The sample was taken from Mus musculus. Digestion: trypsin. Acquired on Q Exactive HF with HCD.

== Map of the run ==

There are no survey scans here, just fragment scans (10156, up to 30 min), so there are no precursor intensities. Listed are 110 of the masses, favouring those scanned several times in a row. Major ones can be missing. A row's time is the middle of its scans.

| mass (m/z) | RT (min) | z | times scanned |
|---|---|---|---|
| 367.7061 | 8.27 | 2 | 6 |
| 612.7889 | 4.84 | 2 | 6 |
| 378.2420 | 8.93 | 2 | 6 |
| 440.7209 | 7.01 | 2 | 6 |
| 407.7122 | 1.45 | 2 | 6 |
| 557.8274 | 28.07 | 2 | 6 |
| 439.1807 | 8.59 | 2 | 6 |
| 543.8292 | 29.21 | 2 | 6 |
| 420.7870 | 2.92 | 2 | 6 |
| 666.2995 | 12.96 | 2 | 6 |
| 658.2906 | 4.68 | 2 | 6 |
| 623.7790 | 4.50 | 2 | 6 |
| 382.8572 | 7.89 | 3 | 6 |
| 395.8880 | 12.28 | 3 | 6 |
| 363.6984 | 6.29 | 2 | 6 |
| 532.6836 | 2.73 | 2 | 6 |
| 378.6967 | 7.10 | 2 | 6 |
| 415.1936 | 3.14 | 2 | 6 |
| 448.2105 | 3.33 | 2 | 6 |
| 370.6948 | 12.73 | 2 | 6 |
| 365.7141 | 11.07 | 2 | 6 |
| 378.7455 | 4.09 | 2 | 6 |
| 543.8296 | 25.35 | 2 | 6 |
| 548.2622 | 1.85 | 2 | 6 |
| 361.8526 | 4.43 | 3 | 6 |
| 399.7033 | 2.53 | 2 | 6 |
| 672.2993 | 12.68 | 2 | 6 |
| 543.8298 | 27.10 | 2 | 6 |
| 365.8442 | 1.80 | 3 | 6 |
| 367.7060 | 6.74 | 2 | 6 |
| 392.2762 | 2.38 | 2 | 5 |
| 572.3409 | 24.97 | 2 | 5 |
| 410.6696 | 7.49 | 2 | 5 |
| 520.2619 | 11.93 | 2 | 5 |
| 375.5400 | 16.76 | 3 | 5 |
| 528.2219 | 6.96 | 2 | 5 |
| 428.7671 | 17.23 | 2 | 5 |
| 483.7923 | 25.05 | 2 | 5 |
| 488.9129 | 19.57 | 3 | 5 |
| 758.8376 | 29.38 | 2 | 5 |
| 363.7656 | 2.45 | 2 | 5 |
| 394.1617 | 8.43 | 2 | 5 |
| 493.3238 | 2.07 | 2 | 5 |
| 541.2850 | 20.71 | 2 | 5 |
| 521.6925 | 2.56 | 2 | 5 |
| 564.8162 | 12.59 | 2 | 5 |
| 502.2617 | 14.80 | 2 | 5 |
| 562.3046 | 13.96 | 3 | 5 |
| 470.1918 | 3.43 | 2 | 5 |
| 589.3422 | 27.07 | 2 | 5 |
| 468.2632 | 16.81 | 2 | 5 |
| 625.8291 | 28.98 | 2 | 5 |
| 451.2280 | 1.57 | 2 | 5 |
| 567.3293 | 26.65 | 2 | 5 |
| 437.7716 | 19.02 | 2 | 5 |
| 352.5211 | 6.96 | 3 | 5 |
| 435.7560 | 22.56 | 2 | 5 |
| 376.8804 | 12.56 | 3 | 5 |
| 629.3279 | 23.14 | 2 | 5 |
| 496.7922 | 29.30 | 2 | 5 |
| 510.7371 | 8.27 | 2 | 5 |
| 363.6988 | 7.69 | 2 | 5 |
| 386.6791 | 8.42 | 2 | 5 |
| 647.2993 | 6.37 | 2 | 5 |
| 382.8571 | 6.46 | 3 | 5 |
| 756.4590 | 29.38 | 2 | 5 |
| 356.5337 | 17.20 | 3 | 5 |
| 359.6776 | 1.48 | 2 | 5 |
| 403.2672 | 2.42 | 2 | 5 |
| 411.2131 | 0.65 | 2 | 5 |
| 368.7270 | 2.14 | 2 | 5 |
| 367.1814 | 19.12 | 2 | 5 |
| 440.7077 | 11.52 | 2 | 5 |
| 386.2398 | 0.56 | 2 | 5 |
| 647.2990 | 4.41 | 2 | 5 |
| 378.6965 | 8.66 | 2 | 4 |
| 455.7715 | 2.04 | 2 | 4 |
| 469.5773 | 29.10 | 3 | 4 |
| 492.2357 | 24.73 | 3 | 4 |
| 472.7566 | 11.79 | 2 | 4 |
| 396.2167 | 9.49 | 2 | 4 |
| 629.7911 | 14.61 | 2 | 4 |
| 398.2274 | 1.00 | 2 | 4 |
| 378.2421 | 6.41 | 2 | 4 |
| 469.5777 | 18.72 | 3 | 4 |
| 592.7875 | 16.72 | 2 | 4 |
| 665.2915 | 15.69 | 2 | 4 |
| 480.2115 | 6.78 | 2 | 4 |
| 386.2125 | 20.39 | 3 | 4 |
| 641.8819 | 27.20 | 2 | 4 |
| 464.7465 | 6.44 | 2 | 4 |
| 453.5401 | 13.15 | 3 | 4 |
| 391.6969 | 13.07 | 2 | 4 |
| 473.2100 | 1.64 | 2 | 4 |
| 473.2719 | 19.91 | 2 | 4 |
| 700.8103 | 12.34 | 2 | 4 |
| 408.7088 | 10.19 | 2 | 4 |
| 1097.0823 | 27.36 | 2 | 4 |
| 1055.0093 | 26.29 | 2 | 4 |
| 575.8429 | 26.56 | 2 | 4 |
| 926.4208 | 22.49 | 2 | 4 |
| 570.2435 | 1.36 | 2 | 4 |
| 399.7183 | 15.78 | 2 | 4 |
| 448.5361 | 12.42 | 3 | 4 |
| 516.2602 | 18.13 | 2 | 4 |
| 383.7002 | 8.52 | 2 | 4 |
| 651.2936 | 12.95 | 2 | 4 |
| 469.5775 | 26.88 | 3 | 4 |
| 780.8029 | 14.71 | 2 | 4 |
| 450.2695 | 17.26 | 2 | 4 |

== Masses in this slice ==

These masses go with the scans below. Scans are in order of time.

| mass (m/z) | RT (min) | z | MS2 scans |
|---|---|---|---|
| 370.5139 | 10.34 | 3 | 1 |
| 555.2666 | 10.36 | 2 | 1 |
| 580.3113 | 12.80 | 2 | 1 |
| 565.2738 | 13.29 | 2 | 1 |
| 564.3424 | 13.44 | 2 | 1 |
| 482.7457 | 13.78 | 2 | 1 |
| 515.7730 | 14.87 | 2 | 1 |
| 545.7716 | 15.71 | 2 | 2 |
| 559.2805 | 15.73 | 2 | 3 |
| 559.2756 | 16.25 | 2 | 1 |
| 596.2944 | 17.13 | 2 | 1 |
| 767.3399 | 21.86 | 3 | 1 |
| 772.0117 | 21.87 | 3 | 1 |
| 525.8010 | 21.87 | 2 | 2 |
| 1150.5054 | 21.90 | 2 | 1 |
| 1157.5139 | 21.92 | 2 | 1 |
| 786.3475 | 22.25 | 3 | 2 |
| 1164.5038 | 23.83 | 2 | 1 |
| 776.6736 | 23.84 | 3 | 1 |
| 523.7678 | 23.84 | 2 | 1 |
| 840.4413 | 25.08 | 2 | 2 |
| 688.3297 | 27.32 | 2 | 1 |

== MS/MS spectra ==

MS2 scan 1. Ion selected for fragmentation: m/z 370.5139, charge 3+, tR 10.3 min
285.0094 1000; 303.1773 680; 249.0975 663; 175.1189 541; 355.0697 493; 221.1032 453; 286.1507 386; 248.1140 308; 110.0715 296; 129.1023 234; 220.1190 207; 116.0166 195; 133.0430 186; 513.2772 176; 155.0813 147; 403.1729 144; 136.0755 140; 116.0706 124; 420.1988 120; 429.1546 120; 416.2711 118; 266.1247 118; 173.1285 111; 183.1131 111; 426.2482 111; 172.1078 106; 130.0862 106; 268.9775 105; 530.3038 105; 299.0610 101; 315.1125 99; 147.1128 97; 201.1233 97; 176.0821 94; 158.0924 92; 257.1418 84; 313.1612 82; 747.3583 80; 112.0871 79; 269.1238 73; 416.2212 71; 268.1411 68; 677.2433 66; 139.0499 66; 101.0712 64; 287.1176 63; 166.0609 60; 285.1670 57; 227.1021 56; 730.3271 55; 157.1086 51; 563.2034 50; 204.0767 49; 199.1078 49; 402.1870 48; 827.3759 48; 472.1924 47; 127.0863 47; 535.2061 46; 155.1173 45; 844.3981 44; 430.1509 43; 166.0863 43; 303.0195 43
Fragment assignments:
mz,ion
303.1773,y2
249.0975,b2-NH3
175.1189,y1
286.1507,y2-NH3
248.1140,b2-H2O
110.0715,Imm-H
133.0430,Imm-C(cam)
513.2772,y4-NH3
155.0813,internal-PG
403.1729,b4-NH3
420.1988,b4
429.1546,internal-PGC(cam)N
266.1247,b2
530.3038,y4
315.1125,internal-PGC(cam)
158.0924,y1-NH3
257.1418,y4-NH3^2
747.3583,y6
112.0871,Imm-R-NH3
677.2433,b6-NH3
101.0712,a1
285.1670,y2-H2O
730.3271,y6-NH3
157.1086,y1-H2O
563.2034,b5-NH3
402.1870,b4-H2O
827.3759,y7-NH3
127.0863,internal-PG-CO
Peptide call: QHPGC(cam)NIQR
Confidence: confident

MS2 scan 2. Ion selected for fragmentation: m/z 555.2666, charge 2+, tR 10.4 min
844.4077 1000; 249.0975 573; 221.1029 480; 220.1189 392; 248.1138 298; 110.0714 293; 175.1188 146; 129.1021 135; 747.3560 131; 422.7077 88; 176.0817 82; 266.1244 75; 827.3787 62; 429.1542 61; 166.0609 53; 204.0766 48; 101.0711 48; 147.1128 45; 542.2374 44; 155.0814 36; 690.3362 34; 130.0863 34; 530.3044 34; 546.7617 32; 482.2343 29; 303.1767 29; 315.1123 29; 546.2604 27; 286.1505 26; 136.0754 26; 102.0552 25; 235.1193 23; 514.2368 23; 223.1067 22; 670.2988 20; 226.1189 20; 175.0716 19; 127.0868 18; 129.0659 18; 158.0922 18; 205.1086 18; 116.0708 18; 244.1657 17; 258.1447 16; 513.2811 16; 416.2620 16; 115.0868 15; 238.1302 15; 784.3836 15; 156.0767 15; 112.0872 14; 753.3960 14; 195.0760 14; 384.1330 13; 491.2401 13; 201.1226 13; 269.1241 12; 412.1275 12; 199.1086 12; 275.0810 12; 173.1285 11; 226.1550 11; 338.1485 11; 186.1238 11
Same neutral mass as scan 1, at another charge and at about the same time. Recurring here: that scan's b2, y1, y2, y4 and y6.
Fragment assignments:
mz,ion
844.4077,y7
249.0975,b2-NH3
248.1138,b2-H2O
110.0714,Imm-H
175.1188,y1
747.3560,y6
422.7077,y7^2
266.1244,b2
827.3787,y7-NH3
429.1542,internal-PGC(cam)N
101.0711,a1
542.2374,internal-PGC(cam)NI
155.0814,internal-PG
690.3362,y5
530.3044,y4
546.7617,p-H2O^2+i
303.1767,y2
315.1123,internal-PGC(cam)
546.2604,p-H2O^2
286.1505,y2-NH3
235.1193,internal-HP
670.2988,internal-PGC(cam)NIQ
127.0868,internal-PG-CO
158.0922,y1-NH3
513.2811,y4-NH3
416.2620,y3
238.1302,a2
112.0872,Imm-R-NH3
491.2401,y8^2
275.0810,internal-C(cam)N
Peptide call: QHPGC(cam)NIQR
Confidence: confident

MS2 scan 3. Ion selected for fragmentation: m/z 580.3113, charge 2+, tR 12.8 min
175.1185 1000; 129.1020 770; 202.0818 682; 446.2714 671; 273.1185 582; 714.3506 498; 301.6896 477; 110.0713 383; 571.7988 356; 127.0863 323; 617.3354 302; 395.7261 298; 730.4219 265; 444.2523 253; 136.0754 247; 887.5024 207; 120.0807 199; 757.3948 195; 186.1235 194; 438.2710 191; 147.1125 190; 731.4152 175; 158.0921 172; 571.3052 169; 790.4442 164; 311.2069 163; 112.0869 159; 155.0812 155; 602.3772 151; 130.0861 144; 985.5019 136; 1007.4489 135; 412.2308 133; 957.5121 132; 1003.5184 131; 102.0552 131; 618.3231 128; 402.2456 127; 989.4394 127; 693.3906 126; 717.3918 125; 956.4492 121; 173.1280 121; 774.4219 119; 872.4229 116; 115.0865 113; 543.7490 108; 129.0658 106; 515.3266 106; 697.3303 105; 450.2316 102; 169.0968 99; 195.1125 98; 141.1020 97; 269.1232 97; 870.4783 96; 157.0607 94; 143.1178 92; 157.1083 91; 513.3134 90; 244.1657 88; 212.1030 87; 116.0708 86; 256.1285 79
Fragment assignments: -
Peptide call: unassigned

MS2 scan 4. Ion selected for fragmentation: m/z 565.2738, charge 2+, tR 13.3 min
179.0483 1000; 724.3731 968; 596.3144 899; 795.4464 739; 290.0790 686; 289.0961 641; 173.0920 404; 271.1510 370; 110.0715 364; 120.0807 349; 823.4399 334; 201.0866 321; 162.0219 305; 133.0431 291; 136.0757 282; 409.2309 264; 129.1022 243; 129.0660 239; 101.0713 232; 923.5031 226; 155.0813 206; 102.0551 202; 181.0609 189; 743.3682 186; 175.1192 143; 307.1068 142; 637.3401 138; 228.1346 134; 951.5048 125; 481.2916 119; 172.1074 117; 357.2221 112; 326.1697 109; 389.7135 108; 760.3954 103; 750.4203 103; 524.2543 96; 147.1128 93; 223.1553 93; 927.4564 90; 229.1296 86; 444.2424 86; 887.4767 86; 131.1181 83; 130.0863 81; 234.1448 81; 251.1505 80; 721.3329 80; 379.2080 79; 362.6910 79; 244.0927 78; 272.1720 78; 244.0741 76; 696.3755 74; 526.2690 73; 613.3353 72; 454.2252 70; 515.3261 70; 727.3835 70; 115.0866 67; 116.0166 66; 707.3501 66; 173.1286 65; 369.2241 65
Fragment assignments:
mz,ion
179.0483,y1
724.3731,b7
596.3144,b6
795.4464,a8
290.0790,y2-NH3
289.0961,y2-H2O
271.1510,b3
823.4399,b8
133.0431,Imm-C(cam)
101.0713,Imm-Q
923.5031,a9
307.1068,y2
951.5048,b9
481.2916,b5
326.1697,internal-PLD
362.6910,b7^2
696.3755,a7
707.3501,b7-NH3
Peptide call: GGRPLDQVQC(cam)
Confidence: confident

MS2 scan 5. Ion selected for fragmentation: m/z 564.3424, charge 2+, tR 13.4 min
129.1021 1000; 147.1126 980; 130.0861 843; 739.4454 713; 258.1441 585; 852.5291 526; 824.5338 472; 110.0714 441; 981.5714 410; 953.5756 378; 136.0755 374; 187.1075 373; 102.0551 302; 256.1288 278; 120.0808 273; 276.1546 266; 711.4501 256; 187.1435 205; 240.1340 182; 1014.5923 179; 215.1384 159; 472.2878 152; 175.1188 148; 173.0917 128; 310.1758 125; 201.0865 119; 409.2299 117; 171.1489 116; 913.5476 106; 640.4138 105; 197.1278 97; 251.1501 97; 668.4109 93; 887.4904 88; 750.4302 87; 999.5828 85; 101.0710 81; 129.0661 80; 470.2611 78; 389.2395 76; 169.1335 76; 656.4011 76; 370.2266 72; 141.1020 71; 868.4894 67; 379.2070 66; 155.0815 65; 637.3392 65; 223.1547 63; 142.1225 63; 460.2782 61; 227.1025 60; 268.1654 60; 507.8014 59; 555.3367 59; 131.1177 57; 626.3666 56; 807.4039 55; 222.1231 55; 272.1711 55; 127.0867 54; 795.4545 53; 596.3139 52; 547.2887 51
Fragment assignments:
mz,ion
129.1021,y1-H2O
147.1126,y1
130.0861,y1-NH3
739.4454,b7
258.1441,y2-H2O
852.5291,b8
824.5338,a8
981.5714,b9
953.5756,a9
102.0551,Imm-E
276.1546,y2
711.4501,a7
187.1435,a2
1014.5923,y9
215.1384,b2
472.2878,b4
913.5476,y8
640.4138,a6
197.1278,b2-H2O
668.4109,b6
389.2395,y3
656.4011,y6
370.2266,b7^2
460.2782,y4
268.1654,internal-PVA
507.8014,y9^2
555.3367,p-H2O^2
Peptide call: ITTRPVALEK
Confidence: confident

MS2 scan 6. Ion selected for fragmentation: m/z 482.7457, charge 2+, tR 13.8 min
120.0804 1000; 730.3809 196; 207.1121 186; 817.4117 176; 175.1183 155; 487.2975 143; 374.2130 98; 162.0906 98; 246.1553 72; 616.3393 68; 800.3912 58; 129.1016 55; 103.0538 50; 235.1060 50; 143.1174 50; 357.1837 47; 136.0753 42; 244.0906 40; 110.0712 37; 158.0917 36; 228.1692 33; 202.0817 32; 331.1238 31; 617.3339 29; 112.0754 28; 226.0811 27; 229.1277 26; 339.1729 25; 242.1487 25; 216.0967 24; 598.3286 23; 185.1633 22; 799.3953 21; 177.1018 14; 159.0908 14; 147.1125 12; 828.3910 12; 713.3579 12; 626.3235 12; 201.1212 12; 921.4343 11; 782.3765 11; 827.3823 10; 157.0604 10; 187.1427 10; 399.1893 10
Fragment assignments:
mz,ion
120.0804,Imm-F
730.3809,y6
207.1121,a2
817.4117,y7
175.1183,y1
487.2975,y4
374.2130,y3
246.1553,y2
616.3393,y5
800.3912,y7-NH3
235.1060,b2
357.1837,y3-NH3
244.0906,internal-NE
158.0917,y1-NH3
202.0817,internal-SN
331.1238,internal-SNE
226.0811,internal-NE-H2O
229.1277,y2-NH3
242.1487,internal-LQ
216.0967,internal-NE-CO
598.3286,y5-H2O
799.3953,y7-H2O
713.3579,y6-NH3
Peptide call: FSNELQAR
Confidence: confident

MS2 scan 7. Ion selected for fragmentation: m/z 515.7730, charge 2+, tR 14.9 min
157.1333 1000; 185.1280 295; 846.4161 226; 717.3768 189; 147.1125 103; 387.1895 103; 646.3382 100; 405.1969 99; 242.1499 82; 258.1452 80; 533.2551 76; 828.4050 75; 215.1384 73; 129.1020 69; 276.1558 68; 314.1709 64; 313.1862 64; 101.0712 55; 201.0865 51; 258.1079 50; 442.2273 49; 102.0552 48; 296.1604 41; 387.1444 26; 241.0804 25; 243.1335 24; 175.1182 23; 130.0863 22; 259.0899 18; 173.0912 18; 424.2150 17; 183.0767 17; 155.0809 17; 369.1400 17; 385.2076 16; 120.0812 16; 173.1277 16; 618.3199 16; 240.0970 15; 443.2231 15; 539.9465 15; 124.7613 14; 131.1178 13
Fragment assignments:
mz,ion
157.1333,a2
185.1280,b2
846.4161,y7
717.3768,y6
147.1125,y1
387.1895,y3-H2O
646.3382,y5
405.1969,y3
242.1499,internal-LQ
258.1452,y2-H2O
533.2551,y4
828.4050,y7-H2O
215.1384,internal-LE-CO
129.1020,y1-H2O
276.1558,y2
314.1709,b3
313.1862,internal-ALQ
101.0712,Imm-Q
201.0865,internal-EA
258.1079,internal-QE
442.2273,internal-EALQ
102.0552,Imm-E
296.1604,b3-H2O
241.0804,internal-EE-H2O
243.1335,internal-LE
130.0863,y1-NH3
259.0899,internal-EE
173.0912,internal-EA-CO
183.0767,internal-EA-H2O
385.2076,b4
240.0970,internal-QE-H2O
Peptide call: ALEALQEEK
Confidence: confident

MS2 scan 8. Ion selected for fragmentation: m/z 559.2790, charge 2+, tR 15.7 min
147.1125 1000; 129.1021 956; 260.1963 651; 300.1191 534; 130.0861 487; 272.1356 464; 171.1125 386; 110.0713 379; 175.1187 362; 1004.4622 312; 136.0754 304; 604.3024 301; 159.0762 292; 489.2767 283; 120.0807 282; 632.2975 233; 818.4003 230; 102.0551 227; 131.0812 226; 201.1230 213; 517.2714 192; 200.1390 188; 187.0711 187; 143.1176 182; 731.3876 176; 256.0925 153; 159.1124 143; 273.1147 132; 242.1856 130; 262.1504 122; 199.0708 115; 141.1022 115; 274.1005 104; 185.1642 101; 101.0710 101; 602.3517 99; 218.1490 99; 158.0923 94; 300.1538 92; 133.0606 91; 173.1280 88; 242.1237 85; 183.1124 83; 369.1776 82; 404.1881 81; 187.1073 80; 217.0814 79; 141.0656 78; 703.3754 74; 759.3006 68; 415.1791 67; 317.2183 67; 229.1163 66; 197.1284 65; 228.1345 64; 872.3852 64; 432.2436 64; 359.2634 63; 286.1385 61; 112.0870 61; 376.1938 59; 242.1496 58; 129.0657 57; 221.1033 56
Fragment assignments:
mz,ion
171.1125,b2
175.1187,y1
1004.4622,y9
604.3024,y5
489.2767,y4
818.4003,y7
102.0551,Imm-E
143.1176,a2
262.1504,y2
158.0923,y1-NH3
300.1538,b3
703.3754,y6
415.1791,b4
112.0870,Imm-R-NH3
376.1938,y3
Peptide call: LGES(fo)VDLNSR
Confidence: fairly confident

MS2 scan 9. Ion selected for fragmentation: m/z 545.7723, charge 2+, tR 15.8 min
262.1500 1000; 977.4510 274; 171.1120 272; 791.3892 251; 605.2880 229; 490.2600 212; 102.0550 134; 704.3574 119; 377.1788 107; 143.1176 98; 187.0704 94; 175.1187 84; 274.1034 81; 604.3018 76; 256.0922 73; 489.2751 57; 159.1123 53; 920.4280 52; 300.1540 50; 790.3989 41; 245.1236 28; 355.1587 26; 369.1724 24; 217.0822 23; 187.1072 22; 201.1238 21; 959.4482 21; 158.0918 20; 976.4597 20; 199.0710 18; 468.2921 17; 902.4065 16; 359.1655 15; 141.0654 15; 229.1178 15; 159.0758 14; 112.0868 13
Compared with scan 8, this peptide measures about 27.01 Da lighter. Shared peaks include scan 8's b2, b3, y1 and y2. Shifted by that mass: scan 8's y7 to 791.3892, y9 to 977.4510.
Fragment assignments:
mz,ion
262.1500,y2
977.4510,y9
171.1120,b2
791.3892,y7
605.2880,y5
490.2600,y4
102.0550,Imm-E
704.3574,y6
377.1788,y3
143.1176,a2
187.0704,internal-GE
175.1187,y1
274.1034,internal-GES
256.0922,internal-GES-H2O
159.1123,internal-SV-CO
920.4280,y8
300.1540,b3
245.1236,y2-NH3
369.1724,b4-H2O
217.0822,internal-ES
187.1072,internal-SV
201.1238,internal-DL-CO
959.4482,y9-H2O
158.0918,y1-NH3
199.0710,internal-ES-H2O
359.1655,y3-H2O
229.1178,internal-DL
159.0758,internal-GE-CO
112.0868,Imm-R-NH3
Peptide call: LGESVDLN(deam)SR
Confidence: confident

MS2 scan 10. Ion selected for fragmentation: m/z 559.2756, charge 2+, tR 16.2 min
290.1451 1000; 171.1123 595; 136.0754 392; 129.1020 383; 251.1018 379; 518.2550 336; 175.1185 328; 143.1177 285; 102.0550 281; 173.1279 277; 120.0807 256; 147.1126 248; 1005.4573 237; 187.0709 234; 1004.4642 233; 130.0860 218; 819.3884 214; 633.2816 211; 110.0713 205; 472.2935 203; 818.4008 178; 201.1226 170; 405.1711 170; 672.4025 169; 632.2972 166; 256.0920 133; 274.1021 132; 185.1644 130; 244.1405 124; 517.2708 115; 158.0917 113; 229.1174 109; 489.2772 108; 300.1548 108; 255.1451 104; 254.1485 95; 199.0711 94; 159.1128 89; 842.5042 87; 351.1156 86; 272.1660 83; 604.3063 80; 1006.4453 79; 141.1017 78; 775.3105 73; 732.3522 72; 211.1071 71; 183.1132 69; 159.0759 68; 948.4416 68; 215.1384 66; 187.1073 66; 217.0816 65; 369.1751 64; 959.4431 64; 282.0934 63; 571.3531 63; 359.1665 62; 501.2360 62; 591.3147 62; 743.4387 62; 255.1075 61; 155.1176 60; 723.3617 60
The same precursor as scan 8. A modification may sit on another residue here, which would move the fragments between the two sites. Shared peaks include scan 8's b2, b3, y1, y7 and y9.
Fragment assignments:
mz,ion
290.1451,y2
171.1123,b2
175.1185,y1
143.1177,a2
102.0550,Imm-E
1004.4642,y9
818.4008,y7
632.2972,y5
256.0920,internal-GES-H2O
274.1021,internal-GES
517.2708,y4
158.0917,y1-NH3
300.1548,b3
369.1751,b4-H2O
Peptide call: LGESVDLNS(fo)R
Confidence: leaning

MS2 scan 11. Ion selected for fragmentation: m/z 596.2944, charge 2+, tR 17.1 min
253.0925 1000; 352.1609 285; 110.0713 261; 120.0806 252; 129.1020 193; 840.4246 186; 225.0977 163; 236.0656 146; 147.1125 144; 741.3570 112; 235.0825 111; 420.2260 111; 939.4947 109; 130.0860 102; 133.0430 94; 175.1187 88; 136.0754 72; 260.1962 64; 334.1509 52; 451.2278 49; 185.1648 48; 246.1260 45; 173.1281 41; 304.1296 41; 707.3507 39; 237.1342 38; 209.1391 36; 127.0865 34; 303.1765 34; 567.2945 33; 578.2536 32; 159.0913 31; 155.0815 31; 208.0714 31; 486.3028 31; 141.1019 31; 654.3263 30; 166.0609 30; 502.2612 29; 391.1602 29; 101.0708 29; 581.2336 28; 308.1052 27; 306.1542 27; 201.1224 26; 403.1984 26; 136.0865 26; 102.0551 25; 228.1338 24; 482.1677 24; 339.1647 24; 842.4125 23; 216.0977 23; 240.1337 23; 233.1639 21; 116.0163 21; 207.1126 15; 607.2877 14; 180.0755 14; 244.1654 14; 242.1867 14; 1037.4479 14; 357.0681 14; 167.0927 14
Fragment assignments:
mz,ion
253.0925,b2
352.1609,b3
110.0713,Imm-H
120.0806,Imm-F
129.1020,y1-H2O
840.4246,y7
225.0977,a2
147.1125,y1
741.3570,y6
235.0825,b2-H2O
420.2260,y3
939.4947,y8
130.0860,y1-NH3
133.0430,Imm-C(cam)
260.1962,y2
334.1509,b3-H2O
451.2278,b4
237.1342,internal-HV
209.1391,internal-HV-CO
567.2945,y4
654.3263,y5
308.1052,internal-FC(cam)
403.1984,y3-NH3
482.1677,internal-SSFC(cam)
607.2877,b6-H2O
242.1867,y2-H2O
Peptide call: DHVVSSFC(cam)IK
Confidence: confident

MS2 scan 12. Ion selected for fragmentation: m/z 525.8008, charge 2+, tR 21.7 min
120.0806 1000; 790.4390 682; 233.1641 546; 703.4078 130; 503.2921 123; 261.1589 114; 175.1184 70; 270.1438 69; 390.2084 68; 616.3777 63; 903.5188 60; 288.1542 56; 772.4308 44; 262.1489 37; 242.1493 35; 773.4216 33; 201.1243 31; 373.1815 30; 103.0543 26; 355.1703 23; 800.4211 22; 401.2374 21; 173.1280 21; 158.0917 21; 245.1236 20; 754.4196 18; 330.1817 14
Fragment assignments:
mz,ion
120.0806,Imm-F
790.4390,y7
233.1641,a2
703.4078,y6
503.2921,y4
261.1589,b2
175.1184,y1
270.1438,internal-LSS-H2O
390.2084,y3
616.3777,y5
903.5188,y8
288.1542,internal-LSS
262.1489,y2
242.1493,internal-LQ
201.1243,internal-LS
373.1815,y3-NH3
401.2374,internal-LSSL
173.1280,internal-LS-CO
158.0917,y1-NH3
245.1236,y2-NH3
330.1817,b3-H2O
Peptide call: FLSSLLQSR
Confidence: confident

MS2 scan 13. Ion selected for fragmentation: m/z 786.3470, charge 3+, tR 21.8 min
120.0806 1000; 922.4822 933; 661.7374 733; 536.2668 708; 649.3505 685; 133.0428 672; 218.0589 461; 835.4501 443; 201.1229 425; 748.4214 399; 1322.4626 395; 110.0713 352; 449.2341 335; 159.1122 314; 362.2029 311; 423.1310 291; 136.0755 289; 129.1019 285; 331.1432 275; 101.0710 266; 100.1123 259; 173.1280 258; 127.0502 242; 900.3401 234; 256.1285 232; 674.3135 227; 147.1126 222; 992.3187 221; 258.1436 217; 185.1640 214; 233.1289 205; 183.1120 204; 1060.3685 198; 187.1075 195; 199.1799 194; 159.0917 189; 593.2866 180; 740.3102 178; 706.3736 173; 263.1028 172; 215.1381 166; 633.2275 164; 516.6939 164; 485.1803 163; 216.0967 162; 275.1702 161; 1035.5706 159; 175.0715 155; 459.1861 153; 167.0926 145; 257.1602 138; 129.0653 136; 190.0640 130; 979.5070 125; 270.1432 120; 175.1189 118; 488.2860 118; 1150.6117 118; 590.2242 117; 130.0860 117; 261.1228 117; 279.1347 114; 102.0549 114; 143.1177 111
Fragment assignments:
mz,ion
120.0806,Imm-F
922.4822,y9
661.7374,b10^2
536.2668,y5
649.3505,y6
133.0428,a1
218.0589,b2
835.4501,y8
201.1229,internal-LS
748.4214,y7
1322.4626,b10
110.0713,Imm-H
449.2341,y4
159.1122,internal-SV-CO
362.2029,y3
423.1310,internal-C(cam)FD
129.1019,y1-H2O
331.1432,b3
101.0710,Imm-Q
173.1280,internal-LS-CO
900.3401,b7
147.1126,y1
258.1436,y2-NH3
183.1120,internal-LS-H2O
1060.3685,b8
187.1075,internal-SV
740.3102,b6
263.1028,internal-FD
216.0967,internal-SQ
275.1702,y2
1035.5706,y10
175.0715,internal-SS
257.1602,y2-H2O
190.0640,a2
130.0860,y1-NH3
Peptide call: C(cam)GLSH(cam)QC(cam)C(cam)FDISSVLSSSQK
Confidence: leaning

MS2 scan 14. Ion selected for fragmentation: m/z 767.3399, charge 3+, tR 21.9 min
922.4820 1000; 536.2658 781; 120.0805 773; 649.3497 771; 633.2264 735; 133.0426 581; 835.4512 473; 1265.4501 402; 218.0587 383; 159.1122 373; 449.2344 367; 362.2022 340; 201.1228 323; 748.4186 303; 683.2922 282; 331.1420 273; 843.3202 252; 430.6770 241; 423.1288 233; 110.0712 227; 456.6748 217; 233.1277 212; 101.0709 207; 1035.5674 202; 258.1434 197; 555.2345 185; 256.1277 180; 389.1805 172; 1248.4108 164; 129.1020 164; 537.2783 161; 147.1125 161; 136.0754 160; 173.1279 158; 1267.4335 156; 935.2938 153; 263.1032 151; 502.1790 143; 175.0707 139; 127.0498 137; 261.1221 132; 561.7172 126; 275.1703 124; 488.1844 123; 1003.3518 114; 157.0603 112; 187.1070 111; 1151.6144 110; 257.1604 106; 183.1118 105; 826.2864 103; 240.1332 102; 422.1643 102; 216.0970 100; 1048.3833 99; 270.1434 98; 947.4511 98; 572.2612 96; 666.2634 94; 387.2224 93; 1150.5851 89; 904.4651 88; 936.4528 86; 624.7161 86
Fragment assignments:
mz,ion
922.4820,y9
536.2658,y5
120.0805,Imm-F
649.3497,y6
633.2264,b10^2
133.0426,a1
835.4512,y8
1265.4501,b10
218.0587,b2
159.1122,internal-SV-CO
449.2344,y4
362.2022,y3
201.1228,internal-LS
748.4186,y7
683.2922,b6
331.1420,b3
843.3202,b7
423.1288,internal-C(cam)FD
110.0712,Imm-H
101.0709,Imm-Q
1035.5674,y10
258.1434,y2-NH3
555.2345,b5
1248.4108,b10-NH3
129.1020,y1-H2O
147.1125,y1
173.1279,internal-LS-CO
263.1032,internal-FD
502.1790,b8^2
175.0707,internal-SS
275.1703,y2
1003.3518,b8
157.0603,internal-SS-H2O
187.1070,internal-SV
257.1604,y2-H2O
183.1118,internal-LS-H2O
422.1643,b7^2
216.0970,internal-SQ
666.2634,b6-NH3
387.2224,internal-ISSV
1150.5851,y11
904.4651,y9-H2O
624.7161,b10-NH3^2
Peptide call: C(cam)GLSHQC(cam)C(cam)FDISSVLSSSQK
Confidence: confident

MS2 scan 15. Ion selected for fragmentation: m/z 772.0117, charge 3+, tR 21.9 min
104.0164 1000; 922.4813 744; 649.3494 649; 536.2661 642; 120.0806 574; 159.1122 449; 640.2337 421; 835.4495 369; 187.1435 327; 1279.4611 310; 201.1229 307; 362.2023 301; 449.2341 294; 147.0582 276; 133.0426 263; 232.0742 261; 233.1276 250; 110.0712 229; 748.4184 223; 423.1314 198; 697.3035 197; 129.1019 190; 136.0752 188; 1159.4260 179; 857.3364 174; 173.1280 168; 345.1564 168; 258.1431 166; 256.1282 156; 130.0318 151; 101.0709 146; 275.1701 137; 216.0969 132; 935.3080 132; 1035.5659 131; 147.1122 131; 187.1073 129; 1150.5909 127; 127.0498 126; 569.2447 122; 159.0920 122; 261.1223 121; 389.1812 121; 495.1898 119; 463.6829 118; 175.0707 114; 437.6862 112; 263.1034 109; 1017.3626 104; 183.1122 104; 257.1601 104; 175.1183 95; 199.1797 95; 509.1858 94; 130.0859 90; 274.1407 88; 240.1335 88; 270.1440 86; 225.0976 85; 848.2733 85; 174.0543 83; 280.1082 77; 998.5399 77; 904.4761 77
Relative to scan 14, this peptide measures about 14.02 Da heavier. Shared peaks include that scan's y4, y5, y6, y7, y8, y9, y10 and y11. Moved by the same mass: scan 14's b2 to 232.0742, b3 to 345.1564, b5 to 569.2447, b6 to 697.3035, b7 to 857.3364.
Fragment assignments:
mz,ion
922.4813,y9
649.3494,y6
536.2661,y5
120.0806,Imm-F
159.1122,internal-SV-CO
640.2337,b10^2
835.4495,y8
1279.4611,b10
201.1229,internal-LS
362.2023,y3
449.2341,y4
147.0582,a1
133.0426,Imm-C(cam)
232.0742,b2
110.0712,Imm-H
748.4184,y7
423.1314,internal-C(cam)FD
697.3035,b6
129.1019,y1-H2O
857.3364,b7
173.1280,internal-LS-CO
345.1564,b3
258.1431,y2-NH3
256.1282,internal-SSV-H2O
101.0709,Imm-Q
275.1701,y2
216.0969,internal-SQ
1035.5659,y10
147.1122,y1
187.1073,internal-SV
1150.5909,y11
569.2447,b5
175.0707,internal-SS
263.1034,internal-FD
1017.3626,b8
183.1122,internal-LS-H2O
257.1601,y2-H2O
509.1858,b8^2
130.0859,y1-NH3
274.1407,internal-SSV
225.0976,internal-SH
904.4761,y9-H2O
Peptide call: C(pam)GLSHQC(cam)C(cam)FDISSVLSSSQK
Confidence: leaning

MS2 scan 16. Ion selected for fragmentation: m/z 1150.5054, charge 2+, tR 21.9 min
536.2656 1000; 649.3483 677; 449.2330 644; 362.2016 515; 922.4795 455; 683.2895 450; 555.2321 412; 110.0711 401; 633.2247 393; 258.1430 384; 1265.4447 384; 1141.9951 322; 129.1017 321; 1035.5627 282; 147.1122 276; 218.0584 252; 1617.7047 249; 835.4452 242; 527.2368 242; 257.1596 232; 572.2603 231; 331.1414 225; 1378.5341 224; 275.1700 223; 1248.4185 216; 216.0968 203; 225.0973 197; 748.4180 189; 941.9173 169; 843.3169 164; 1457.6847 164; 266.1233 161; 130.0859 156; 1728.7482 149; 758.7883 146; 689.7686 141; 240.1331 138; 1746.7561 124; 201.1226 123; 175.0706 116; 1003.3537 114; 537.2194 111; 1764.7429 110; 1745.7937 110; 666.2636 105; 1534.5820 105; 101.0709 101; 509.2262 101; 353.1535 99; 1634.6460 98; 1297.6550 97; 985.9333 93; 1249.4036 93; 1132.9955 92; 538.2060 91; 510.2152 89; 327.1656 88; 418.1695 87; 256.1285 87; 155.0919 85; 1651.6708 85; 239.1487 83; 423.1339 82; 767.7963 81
The same neutral mass as scan 14, in a different charge state and at about the same time. The peaks in common include scan 14's y3, y4, y5, y6, y7, y8, y9 and y10.
Fragment assignments:
mz,ion
536.2656,y5
649.3483,y6
449.2330,y4
362.2016,y3
922.4795,y9
683.2895,b6
555.2321,b5
110.0711,Imm-H
633.2247,b10^2
258.1430,y2-NH3
1265.4447,b10
1141.9951,p-NH3^2
129.1017,y1-H2O
1035.5627,y10
147.1122,y1
218.0584,b2
1617.7047,y14
835.4452,y8
527.2368,a5
257.1596,y2-H2O
331.1414,b3
1378.5341,b11
275.1700,y2
1248.4185,b10-NH3
216.0968,internal-SQ
225.0973,internal-SH
748.4180,y7
941.9173,y16^2
843.3169,b7
1457.6847,y13
266.1233,internal-HQ
130.0859,y1-NH3
1728.7482,y15-NH3
689.7686,b11^2
201.1226,internal-LS
175.0706,internal-SS
1003.3537,b8
537.2194,b5-H2O
1764.7429,b15
666.2636,b6-NH3
1534.5820,b13-H2O
101.0709,Imm-Q
353.1535,internal-SHQ
1634.6460,b14-NH3
1297.6550,y12
418.1695,b4
1651.6708,b14
423.1339,internal-C(cam)FD
767.7963,b13-H2O^2
Peptide call: C(cam)GLSHQC(cam)C(cam)FDISSVLSSSQK
Confidence: confident

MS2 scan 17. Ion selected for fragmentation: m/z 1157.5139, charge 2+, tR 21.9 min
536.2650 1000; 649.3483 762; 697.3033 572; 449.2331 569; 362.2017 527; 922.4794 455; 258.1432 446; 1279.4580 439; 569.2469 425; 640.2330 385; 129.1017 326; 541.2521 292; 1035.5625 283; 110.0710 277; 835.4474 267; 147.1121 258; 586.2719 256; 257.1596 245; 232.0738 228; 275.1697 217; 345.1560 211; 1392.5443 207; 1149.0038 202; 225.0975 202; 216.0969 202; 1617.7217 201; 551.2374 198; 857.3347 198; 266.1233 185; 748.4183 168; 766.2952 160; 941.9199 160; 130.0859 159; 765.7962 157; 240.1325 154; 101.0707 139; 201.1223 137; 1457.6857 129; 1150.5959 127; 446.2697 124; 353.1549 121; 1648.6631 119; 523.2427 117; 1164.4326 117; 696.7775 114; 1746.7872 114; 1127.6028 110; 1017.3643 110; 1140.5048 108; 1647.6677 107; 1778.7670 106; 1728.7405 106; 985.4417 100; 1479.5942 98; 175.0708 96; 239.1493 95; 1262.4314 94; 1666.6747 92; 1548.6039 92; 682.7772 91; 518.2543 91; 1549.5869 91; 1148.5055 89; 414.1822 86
Relative to scan 14, this peptide measures about 14.02 Da heavier. Shared peaks include that scan's y4, y5, y6, y7, y8, y9, y10 and y11. Moved by the same mass: scan 14's b2 to 232.0738, b3 to 345.1560, b5 to 569.2469, b6 to 697.3033, b7 to 857.3347.
Fragment assignments:
mz,ion
536.2650,y5
649.3483,y6
697.3033,b6
449.2331,y4
362.2017,y3
922.4794,y9
258.1432,y2-NH3
1279.4580,b10
569.2469,b5
640.2330,b10^2
129.1017,y1-H2O
541.2521,a5
1035.5625,y10
110.0710,Imm-H
835.4474,y8
147.1121,y1
257.1596,y2-H2O
232.0738,b2
275.1697,y2
345.1560,b3
1392.5443,b11
1149.0038,p-NH3^2
225.0975,internal-SH
216.0969,internal-SQ
1617.7217,y14
551.2374,b5-H2O
857.3347,b7
266.1233,internal-HQ
748.4183,y7
941.9199,y16^2
130.0859,y1-NH3
101.0707,Imm-Q
201.1223,internal-LS
1457.6857,y13
1150.5959,y11
353.1549,internal-SHQ
1648.6631,b14-H2O+i
1164.4326,b9
696.7775,b11^2
1017.3643,b8
1647.6677,b14-H2O
1778.7670,b15
1728.7405,y15-NH3
985.4417,y17^2
175.0708,internal-SS
1262.4314,b10-NH3
1548.6039,b13-H2O
518.2543,y5-H2O
1549.5869,b13-NH3
1148.5055,p-H2O^2
414.1822,b4-H2O
Peptide call: C(pam)GLSHQC(cam)C(cam)FDISSVLSSSQK
Confidence: leaning

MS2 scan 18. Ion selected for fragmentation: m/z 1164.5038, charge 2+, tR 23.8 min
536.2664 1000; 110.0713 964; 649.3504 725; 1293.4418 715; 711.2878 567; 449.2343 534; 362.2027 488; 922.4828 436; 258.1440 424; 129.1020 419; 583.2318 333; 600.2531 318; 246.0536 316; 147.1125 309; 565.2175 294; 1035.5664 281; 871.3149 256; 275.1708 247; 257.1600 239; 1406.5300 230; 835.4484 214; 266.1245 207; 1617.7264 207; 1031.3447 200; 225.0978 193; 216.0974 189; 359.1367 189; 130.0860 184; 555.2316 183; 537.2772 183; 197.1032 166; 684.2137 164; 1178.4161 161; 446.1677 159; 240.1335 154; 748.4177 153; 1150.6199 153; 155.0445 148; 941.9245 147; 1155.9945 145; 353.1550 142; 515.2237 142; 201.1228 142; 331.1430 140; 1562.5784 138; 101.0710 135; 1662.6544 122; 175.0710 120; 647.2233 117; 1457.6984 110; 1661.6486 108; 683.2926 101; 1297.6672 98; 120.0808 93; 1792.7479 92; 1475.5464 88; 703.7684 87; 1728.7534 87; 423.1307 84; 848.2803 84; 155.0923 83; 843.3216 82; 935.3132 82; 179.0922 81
Relative to scan 14, the neutral mass is about 28.00 Da heavier. Shared peaks include that scan's y3, y4, y5, y6, y7, y8, y9 and y10. Moved by the same mass: that scan's b2 to 246.0536, b3 to 359.1367, b5 to 583.2318, b6 to 711.2878, b7 to 871.3149.
Fragment assignments:
mz,ion
536.2664,y5
110.0713,Imm-H
649.3504,y6
1293.4418,b10
711.2878,b6
449.2343,y4
362.2027,y3
922.4828,y9
258.1440,y2-NH3
129.1020,y1-H2O
583.2318,b5
246.0536,b2
147.1125,y1
565.2175,b5-H2O
1035.5664,y10
871.3149,b7
275.1708,y2
257.1600,y2-H2O
1406.5300,b11
835.4484,y8
266.1245,internal-HQ
1617.7264,y14
1031.3447,b8
225.0978,internal-SH
216.0974,internal-SQ
359.1367,b3
130.0860,y1-NH3
555.2316,a5
197.1032,internal-SH-CO
1178.4161,b9
446.1677,b4
748.4177,y7
941.9245,y16^2
1155.9945,p-NH3^2
353.1550,internal-SHQ
201.1228,internal-LS
331.1430,a3
1562.5784,b13-H2O
101.0710,Imm-Q
1662.6544,b14-H2O+i
175.0710,internal-SS
647.2233,b10^2
1457.6984,y13
1661.6486,b14-H2O
683.2926,a6
1297.6672,y12
120.0808,Imm-F
1792.7479,b15
1475.5464,b12-H2O
703.7684,b11^2
1728.7534,y15-NH3
423.1307,internal-C(cam)FD
843.3216,a7
Peptide call: (fo)-C(cam)GLSHQC(cam)C(cam)FDISSVLSSSQK
Confidence: tentative
Also possible: C(cam)GLS(fo)HQC(cam)C(cam)FDISSVLSSSQK (doubtful)

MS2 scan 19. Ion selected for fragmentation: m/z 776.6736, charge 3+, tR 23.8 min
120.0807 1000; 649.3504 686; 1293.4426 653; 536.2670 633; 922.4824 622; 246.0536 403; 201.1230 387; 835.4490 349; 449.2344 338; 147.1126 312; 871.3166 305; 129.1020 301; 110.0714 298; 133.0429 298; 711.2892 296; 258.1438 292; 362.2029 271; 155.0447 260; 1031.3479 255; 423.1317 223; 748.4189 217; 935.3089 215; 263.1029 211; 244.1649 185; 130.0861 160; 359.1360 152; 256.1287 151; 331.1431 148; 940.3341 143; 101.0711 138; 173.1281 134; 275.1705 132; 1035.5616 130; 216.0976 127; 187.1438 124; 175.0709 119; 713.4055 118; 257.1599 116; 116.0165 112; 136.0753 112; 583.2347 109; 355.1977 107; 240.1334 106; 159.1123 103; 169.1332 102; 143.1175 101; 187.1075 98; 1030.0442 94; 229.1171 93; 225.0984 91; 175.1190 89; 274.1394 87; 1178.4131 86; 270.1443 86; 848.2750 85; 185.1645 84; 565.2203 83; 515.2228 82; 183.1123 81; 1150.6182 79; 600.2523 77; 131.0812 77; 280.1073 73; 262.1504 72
Against scan 14, this peptide measures about 28.00 Da heavier. Shared peaks include scan 14's y3, y4, y5, y6, y7, y8, y9 and y10. Shifted by that mass: scan 14's b2 to 246.0536, b3 to 359.1360, b6 to 711.2892, b7 to 871.3166, b8 to 1031.3479.
Fragment assignments:
mz,ion
120.0807,Imm-F
649.3504,y6
1293.4426,b10
536.2670,y5
922.4824,y9
246.0536,b2
201.1230,internal-LS
835.4490,y8
449.2344,y4
147.1126,y1
871.3166,b7
129.1020,y1-H2O
110.0714,Imm-H
133.0429,Imm-C(cam)
711.2892,b6
258.1438,y2-NH3
362.2029,y3
1031.3479,b8
423.1317,internal-C(cam)FD
748.4189,y7
263.1029,internal-FD
130.0861,y1-NH3
359.1360,b3
256.1287,internal-SSV-H2O
331.1431,a3
101.0711,Imm-Q
173.1281,internal-LS-CO
275.1705,y2
1035.5616,y10
216.0976,internal-SQ
175.0709,internal-SS
257.1599,y2-H2O
159.1123,internal-SV-CO
187.1075,internal-SV
229.1171,internal-DI
225.0984,internal-SH
274.1394,internal-SSV
1178.4131,b9
565.2203,b5-H2O
183.1123,internal-LS-H2O
Peptide call: (fo)-C(cam)GLSHQC(cam)C(cam)FDISSVLSSSQK
Confidence: fairly confident

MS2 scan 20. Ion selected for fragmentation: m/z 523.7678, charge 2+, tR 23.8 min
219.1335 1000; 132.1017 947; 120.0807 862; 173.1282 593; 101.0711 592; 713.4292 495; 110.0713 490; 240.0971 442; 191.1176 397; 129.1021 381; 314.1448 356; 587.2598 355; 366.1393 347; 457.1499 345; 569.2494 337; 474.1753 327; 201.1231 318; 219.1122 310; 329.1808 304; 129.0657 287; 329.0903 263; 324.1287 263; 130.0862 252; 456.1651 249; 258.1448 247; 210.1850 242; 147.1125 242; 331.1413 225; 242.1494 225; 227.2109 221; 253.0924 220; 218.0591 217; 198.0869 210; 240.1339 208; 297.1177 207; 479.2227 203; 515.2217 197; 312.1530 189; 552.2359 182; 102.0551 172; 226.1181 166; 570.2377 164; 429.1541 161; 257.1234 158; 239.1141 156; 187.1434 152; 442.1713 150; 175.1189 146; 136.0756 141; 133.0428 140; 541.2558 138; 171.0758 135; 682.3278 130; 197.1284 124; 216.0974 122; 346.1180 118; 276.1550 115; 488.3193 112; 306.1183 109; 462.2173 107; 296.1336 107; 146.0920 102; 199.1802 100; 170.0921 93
Fragment assignments:
mz,ion
219.1335,y2
132.1017,y1
101.0711,a1
240.0971,b2-NH3
314.1448,b3
587.2598,b5
457.1499,b4-NH3
569.2494,b5-H2O
474.1753,b4
201.1231,y2-H2O
329.1808,y3-H2O
456.1651,b4-H2O
331.1413,internal-GC(cam)L
297.1177,b3-NH3
570.2377,b5-NH3
257.1234,b2
239.1141,b2-H2O
133.0428,Imm-C(cam)
682.3278,b6-H2O
346.1180,internal-QGC(cam)
296.1336,b3-H2O
Peptide call: QQGC(cam)LLQSL
Confidence: confident

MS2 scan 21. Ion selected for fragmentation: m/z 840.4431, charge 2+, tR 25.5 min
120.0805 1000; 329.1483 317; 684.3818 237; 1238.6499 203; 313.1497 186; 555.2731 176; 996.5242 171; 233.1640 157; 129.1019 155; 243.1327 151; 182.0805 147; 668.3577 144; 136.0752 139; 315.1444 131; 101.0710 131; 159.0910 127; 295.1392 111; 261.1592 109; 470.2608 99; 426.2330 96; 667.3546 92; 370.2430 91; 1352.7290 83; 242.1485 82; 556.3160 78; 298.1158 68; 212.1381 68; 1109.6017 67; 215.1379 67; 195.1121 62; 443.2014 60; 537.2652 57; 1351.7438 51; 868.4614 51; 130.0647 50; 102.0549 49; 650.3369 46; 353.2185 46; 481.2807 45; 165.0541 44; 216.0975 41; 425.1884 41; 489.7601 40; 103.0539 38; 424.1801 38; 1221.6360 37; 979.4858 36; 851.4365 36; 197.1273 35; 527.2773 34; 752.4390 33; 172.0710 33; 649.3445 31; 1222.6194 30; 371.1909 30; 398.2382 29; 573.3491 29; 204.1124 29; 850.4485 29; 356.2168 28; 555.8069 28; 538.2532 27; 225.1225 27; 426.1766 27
Fragment assignments:
mz,ion
120.0805,Imm-F
329.1483,y2
684.3818,b5
1238.6499,b10
313.1497,internal-QPS
555.2731,internal-PSQLE
996.5242,b8
233.1640,internal-LF-CO
243.1327,internal-LE
182.0805,y1
668.3577,internal-PSQLEL
136.0752,Imm-Y
315.1444,internal-QW
101.0710,Imm-Q
159.0910,Imm-W
295.1392,internal-QPS-H2O
261.1592,internal-LF
426.2330,internal-PSQL
667.3546,b5-NH3
370.2430,b3
242.1485,internal-LQ
556.3160,b4
1109.6017,b9
215.1379,internal-LE-CO
443.2014,internal-QWQ
1351.7438,b11
868.4614,b7
102.0549,Imm-E
353.2185,b3-NH3
216.0975,internal-SQ
489.7601,b8-H2O^2
1221.6360,b10-NH3
979.4858,b8-NH3
851.4365,b7-NH3
371.1909,internal-QLE
850.4485,b7-H2O
356.2168,internal-LEL
225.1225,internal-LE-H2O
Peptide call: KLQWQPSQLELFY
Confidence: confident

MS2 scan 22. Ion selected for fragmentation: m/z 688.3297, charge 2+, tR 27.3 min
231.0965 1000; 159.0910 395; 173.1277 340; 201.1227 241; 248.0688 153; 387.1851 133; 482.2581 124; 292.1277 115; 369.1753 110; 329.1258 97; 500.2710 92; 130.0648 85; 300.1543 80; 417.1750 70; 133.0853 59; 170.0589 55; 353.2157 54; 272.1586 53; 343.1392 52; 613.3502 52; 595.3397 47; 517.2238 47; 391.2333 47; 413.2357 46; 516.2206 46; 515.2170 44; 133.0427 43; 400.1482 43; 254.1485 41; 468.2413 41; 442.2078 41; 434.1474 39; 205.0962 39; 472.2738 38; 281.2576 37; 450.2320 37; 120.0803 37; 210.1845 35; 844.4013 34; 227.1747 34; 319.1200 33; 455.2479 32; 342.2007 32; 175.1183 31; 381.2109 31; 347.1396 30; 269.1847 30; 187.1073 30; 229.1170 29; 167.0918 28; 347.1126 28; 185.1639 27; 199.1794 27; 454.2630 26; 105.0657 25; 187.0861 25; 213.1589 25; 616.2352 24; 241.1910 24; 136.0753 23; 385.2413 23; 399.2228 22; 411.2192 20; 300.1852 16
Fragment assignments:
mz,ion
231.0965,y2
159.0910,Imm-W
173.1277,a2
201.1227,b2
248.0688,internal-SC(cam)
387.1851,b4
482.2581,b5-H2O
369.1753,b4-H2O
329.1258,internal-VSC(cam)-H2O
500.2710,b5
300.1543,internal-LAD
417.1750,y3
272.1586,b3
613.3502,b6
595.3397,b6-H2O
413.2357,internal-LADL
133.0427,Imm-C(cam)
254.1485,b3-H2O
434.1474,internal-SC(cam)W
472.2738,a5
227.1747,internal-LI
319.1200,internal-C(cam)W-CO
342.2007,internal-DLI
347.1396,internal-VSC(cam)
187.1073,internal-VS
229.1170,internal-DL
347.1126,internal-C(cam)W
185.1639,internal-IV-CO
199.1794,internal-LI-CO
213.1589,internal-IV
Peptide call: SLADLIVSC(cam)WPD
Confidence: confident

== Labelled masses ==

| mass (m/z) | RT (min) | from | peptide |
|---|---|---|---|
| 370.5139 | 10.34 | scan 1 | QHPGC(cam)NIQR |
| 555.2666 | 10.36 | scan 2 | QHPGC(cam)NIQR |
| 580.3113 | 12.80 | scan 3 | unknown |
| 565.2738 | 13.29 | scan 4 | GGRPLDQVQC(cam) |
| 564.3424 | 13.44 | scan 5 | ITTRPVALEK |
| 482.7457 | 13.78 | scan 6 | FSNELQAR |
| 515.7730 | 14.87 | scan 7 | ALEALQEEK |
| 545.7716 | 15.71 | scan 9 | LGESVDLN(deam)SR |
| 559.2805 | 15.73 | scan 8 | LGES(fo)VDLNSR |
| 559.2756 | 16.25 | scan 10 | LGESVDLNS(fo)R (uncertain) |
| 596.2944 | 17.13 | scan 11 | DHVVSSFC(cam)IK |
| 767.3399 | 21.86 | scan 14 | C(cam)GLSHQC(cam)C(cam)FDISSVLSSSQK |
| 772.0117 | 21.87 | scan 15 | C(pam)GLSHQC(cam)C(cam)FDISSVLSSSQK (uncertain) |
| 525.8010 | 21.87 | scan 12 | FLSSLLQSR |
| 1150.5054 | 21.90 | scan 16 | C(cam)GLSHQC(cam)C(cam)FDISSVLSSSQK |
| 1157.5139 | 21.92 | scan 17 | C(pam)GLSHQC(cam)C(cam)FDISSVLSSSQK (uncertain) |
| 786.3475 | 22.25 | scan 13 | C(cam)GLSH(cam)QC(cam)C(cam)FDISSVLSSSQK (uncertain) |
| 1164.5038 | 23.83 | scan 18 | (fo)-C(cam)GLSHQC(cam)C(cam)FDISSVLSSSQK (uncertain) |
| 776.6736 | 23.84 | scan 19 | (fo)-C(cam)GLSHQC(cam)C(cam)FDISSVLSSSQK |
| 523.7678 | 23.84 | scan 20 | QQGC(cam)LLQSL |
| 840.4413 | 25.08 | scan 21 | KLQWQPSQLELFY |
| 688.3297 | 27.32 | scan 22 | SLADLIVSC(cam)WPD |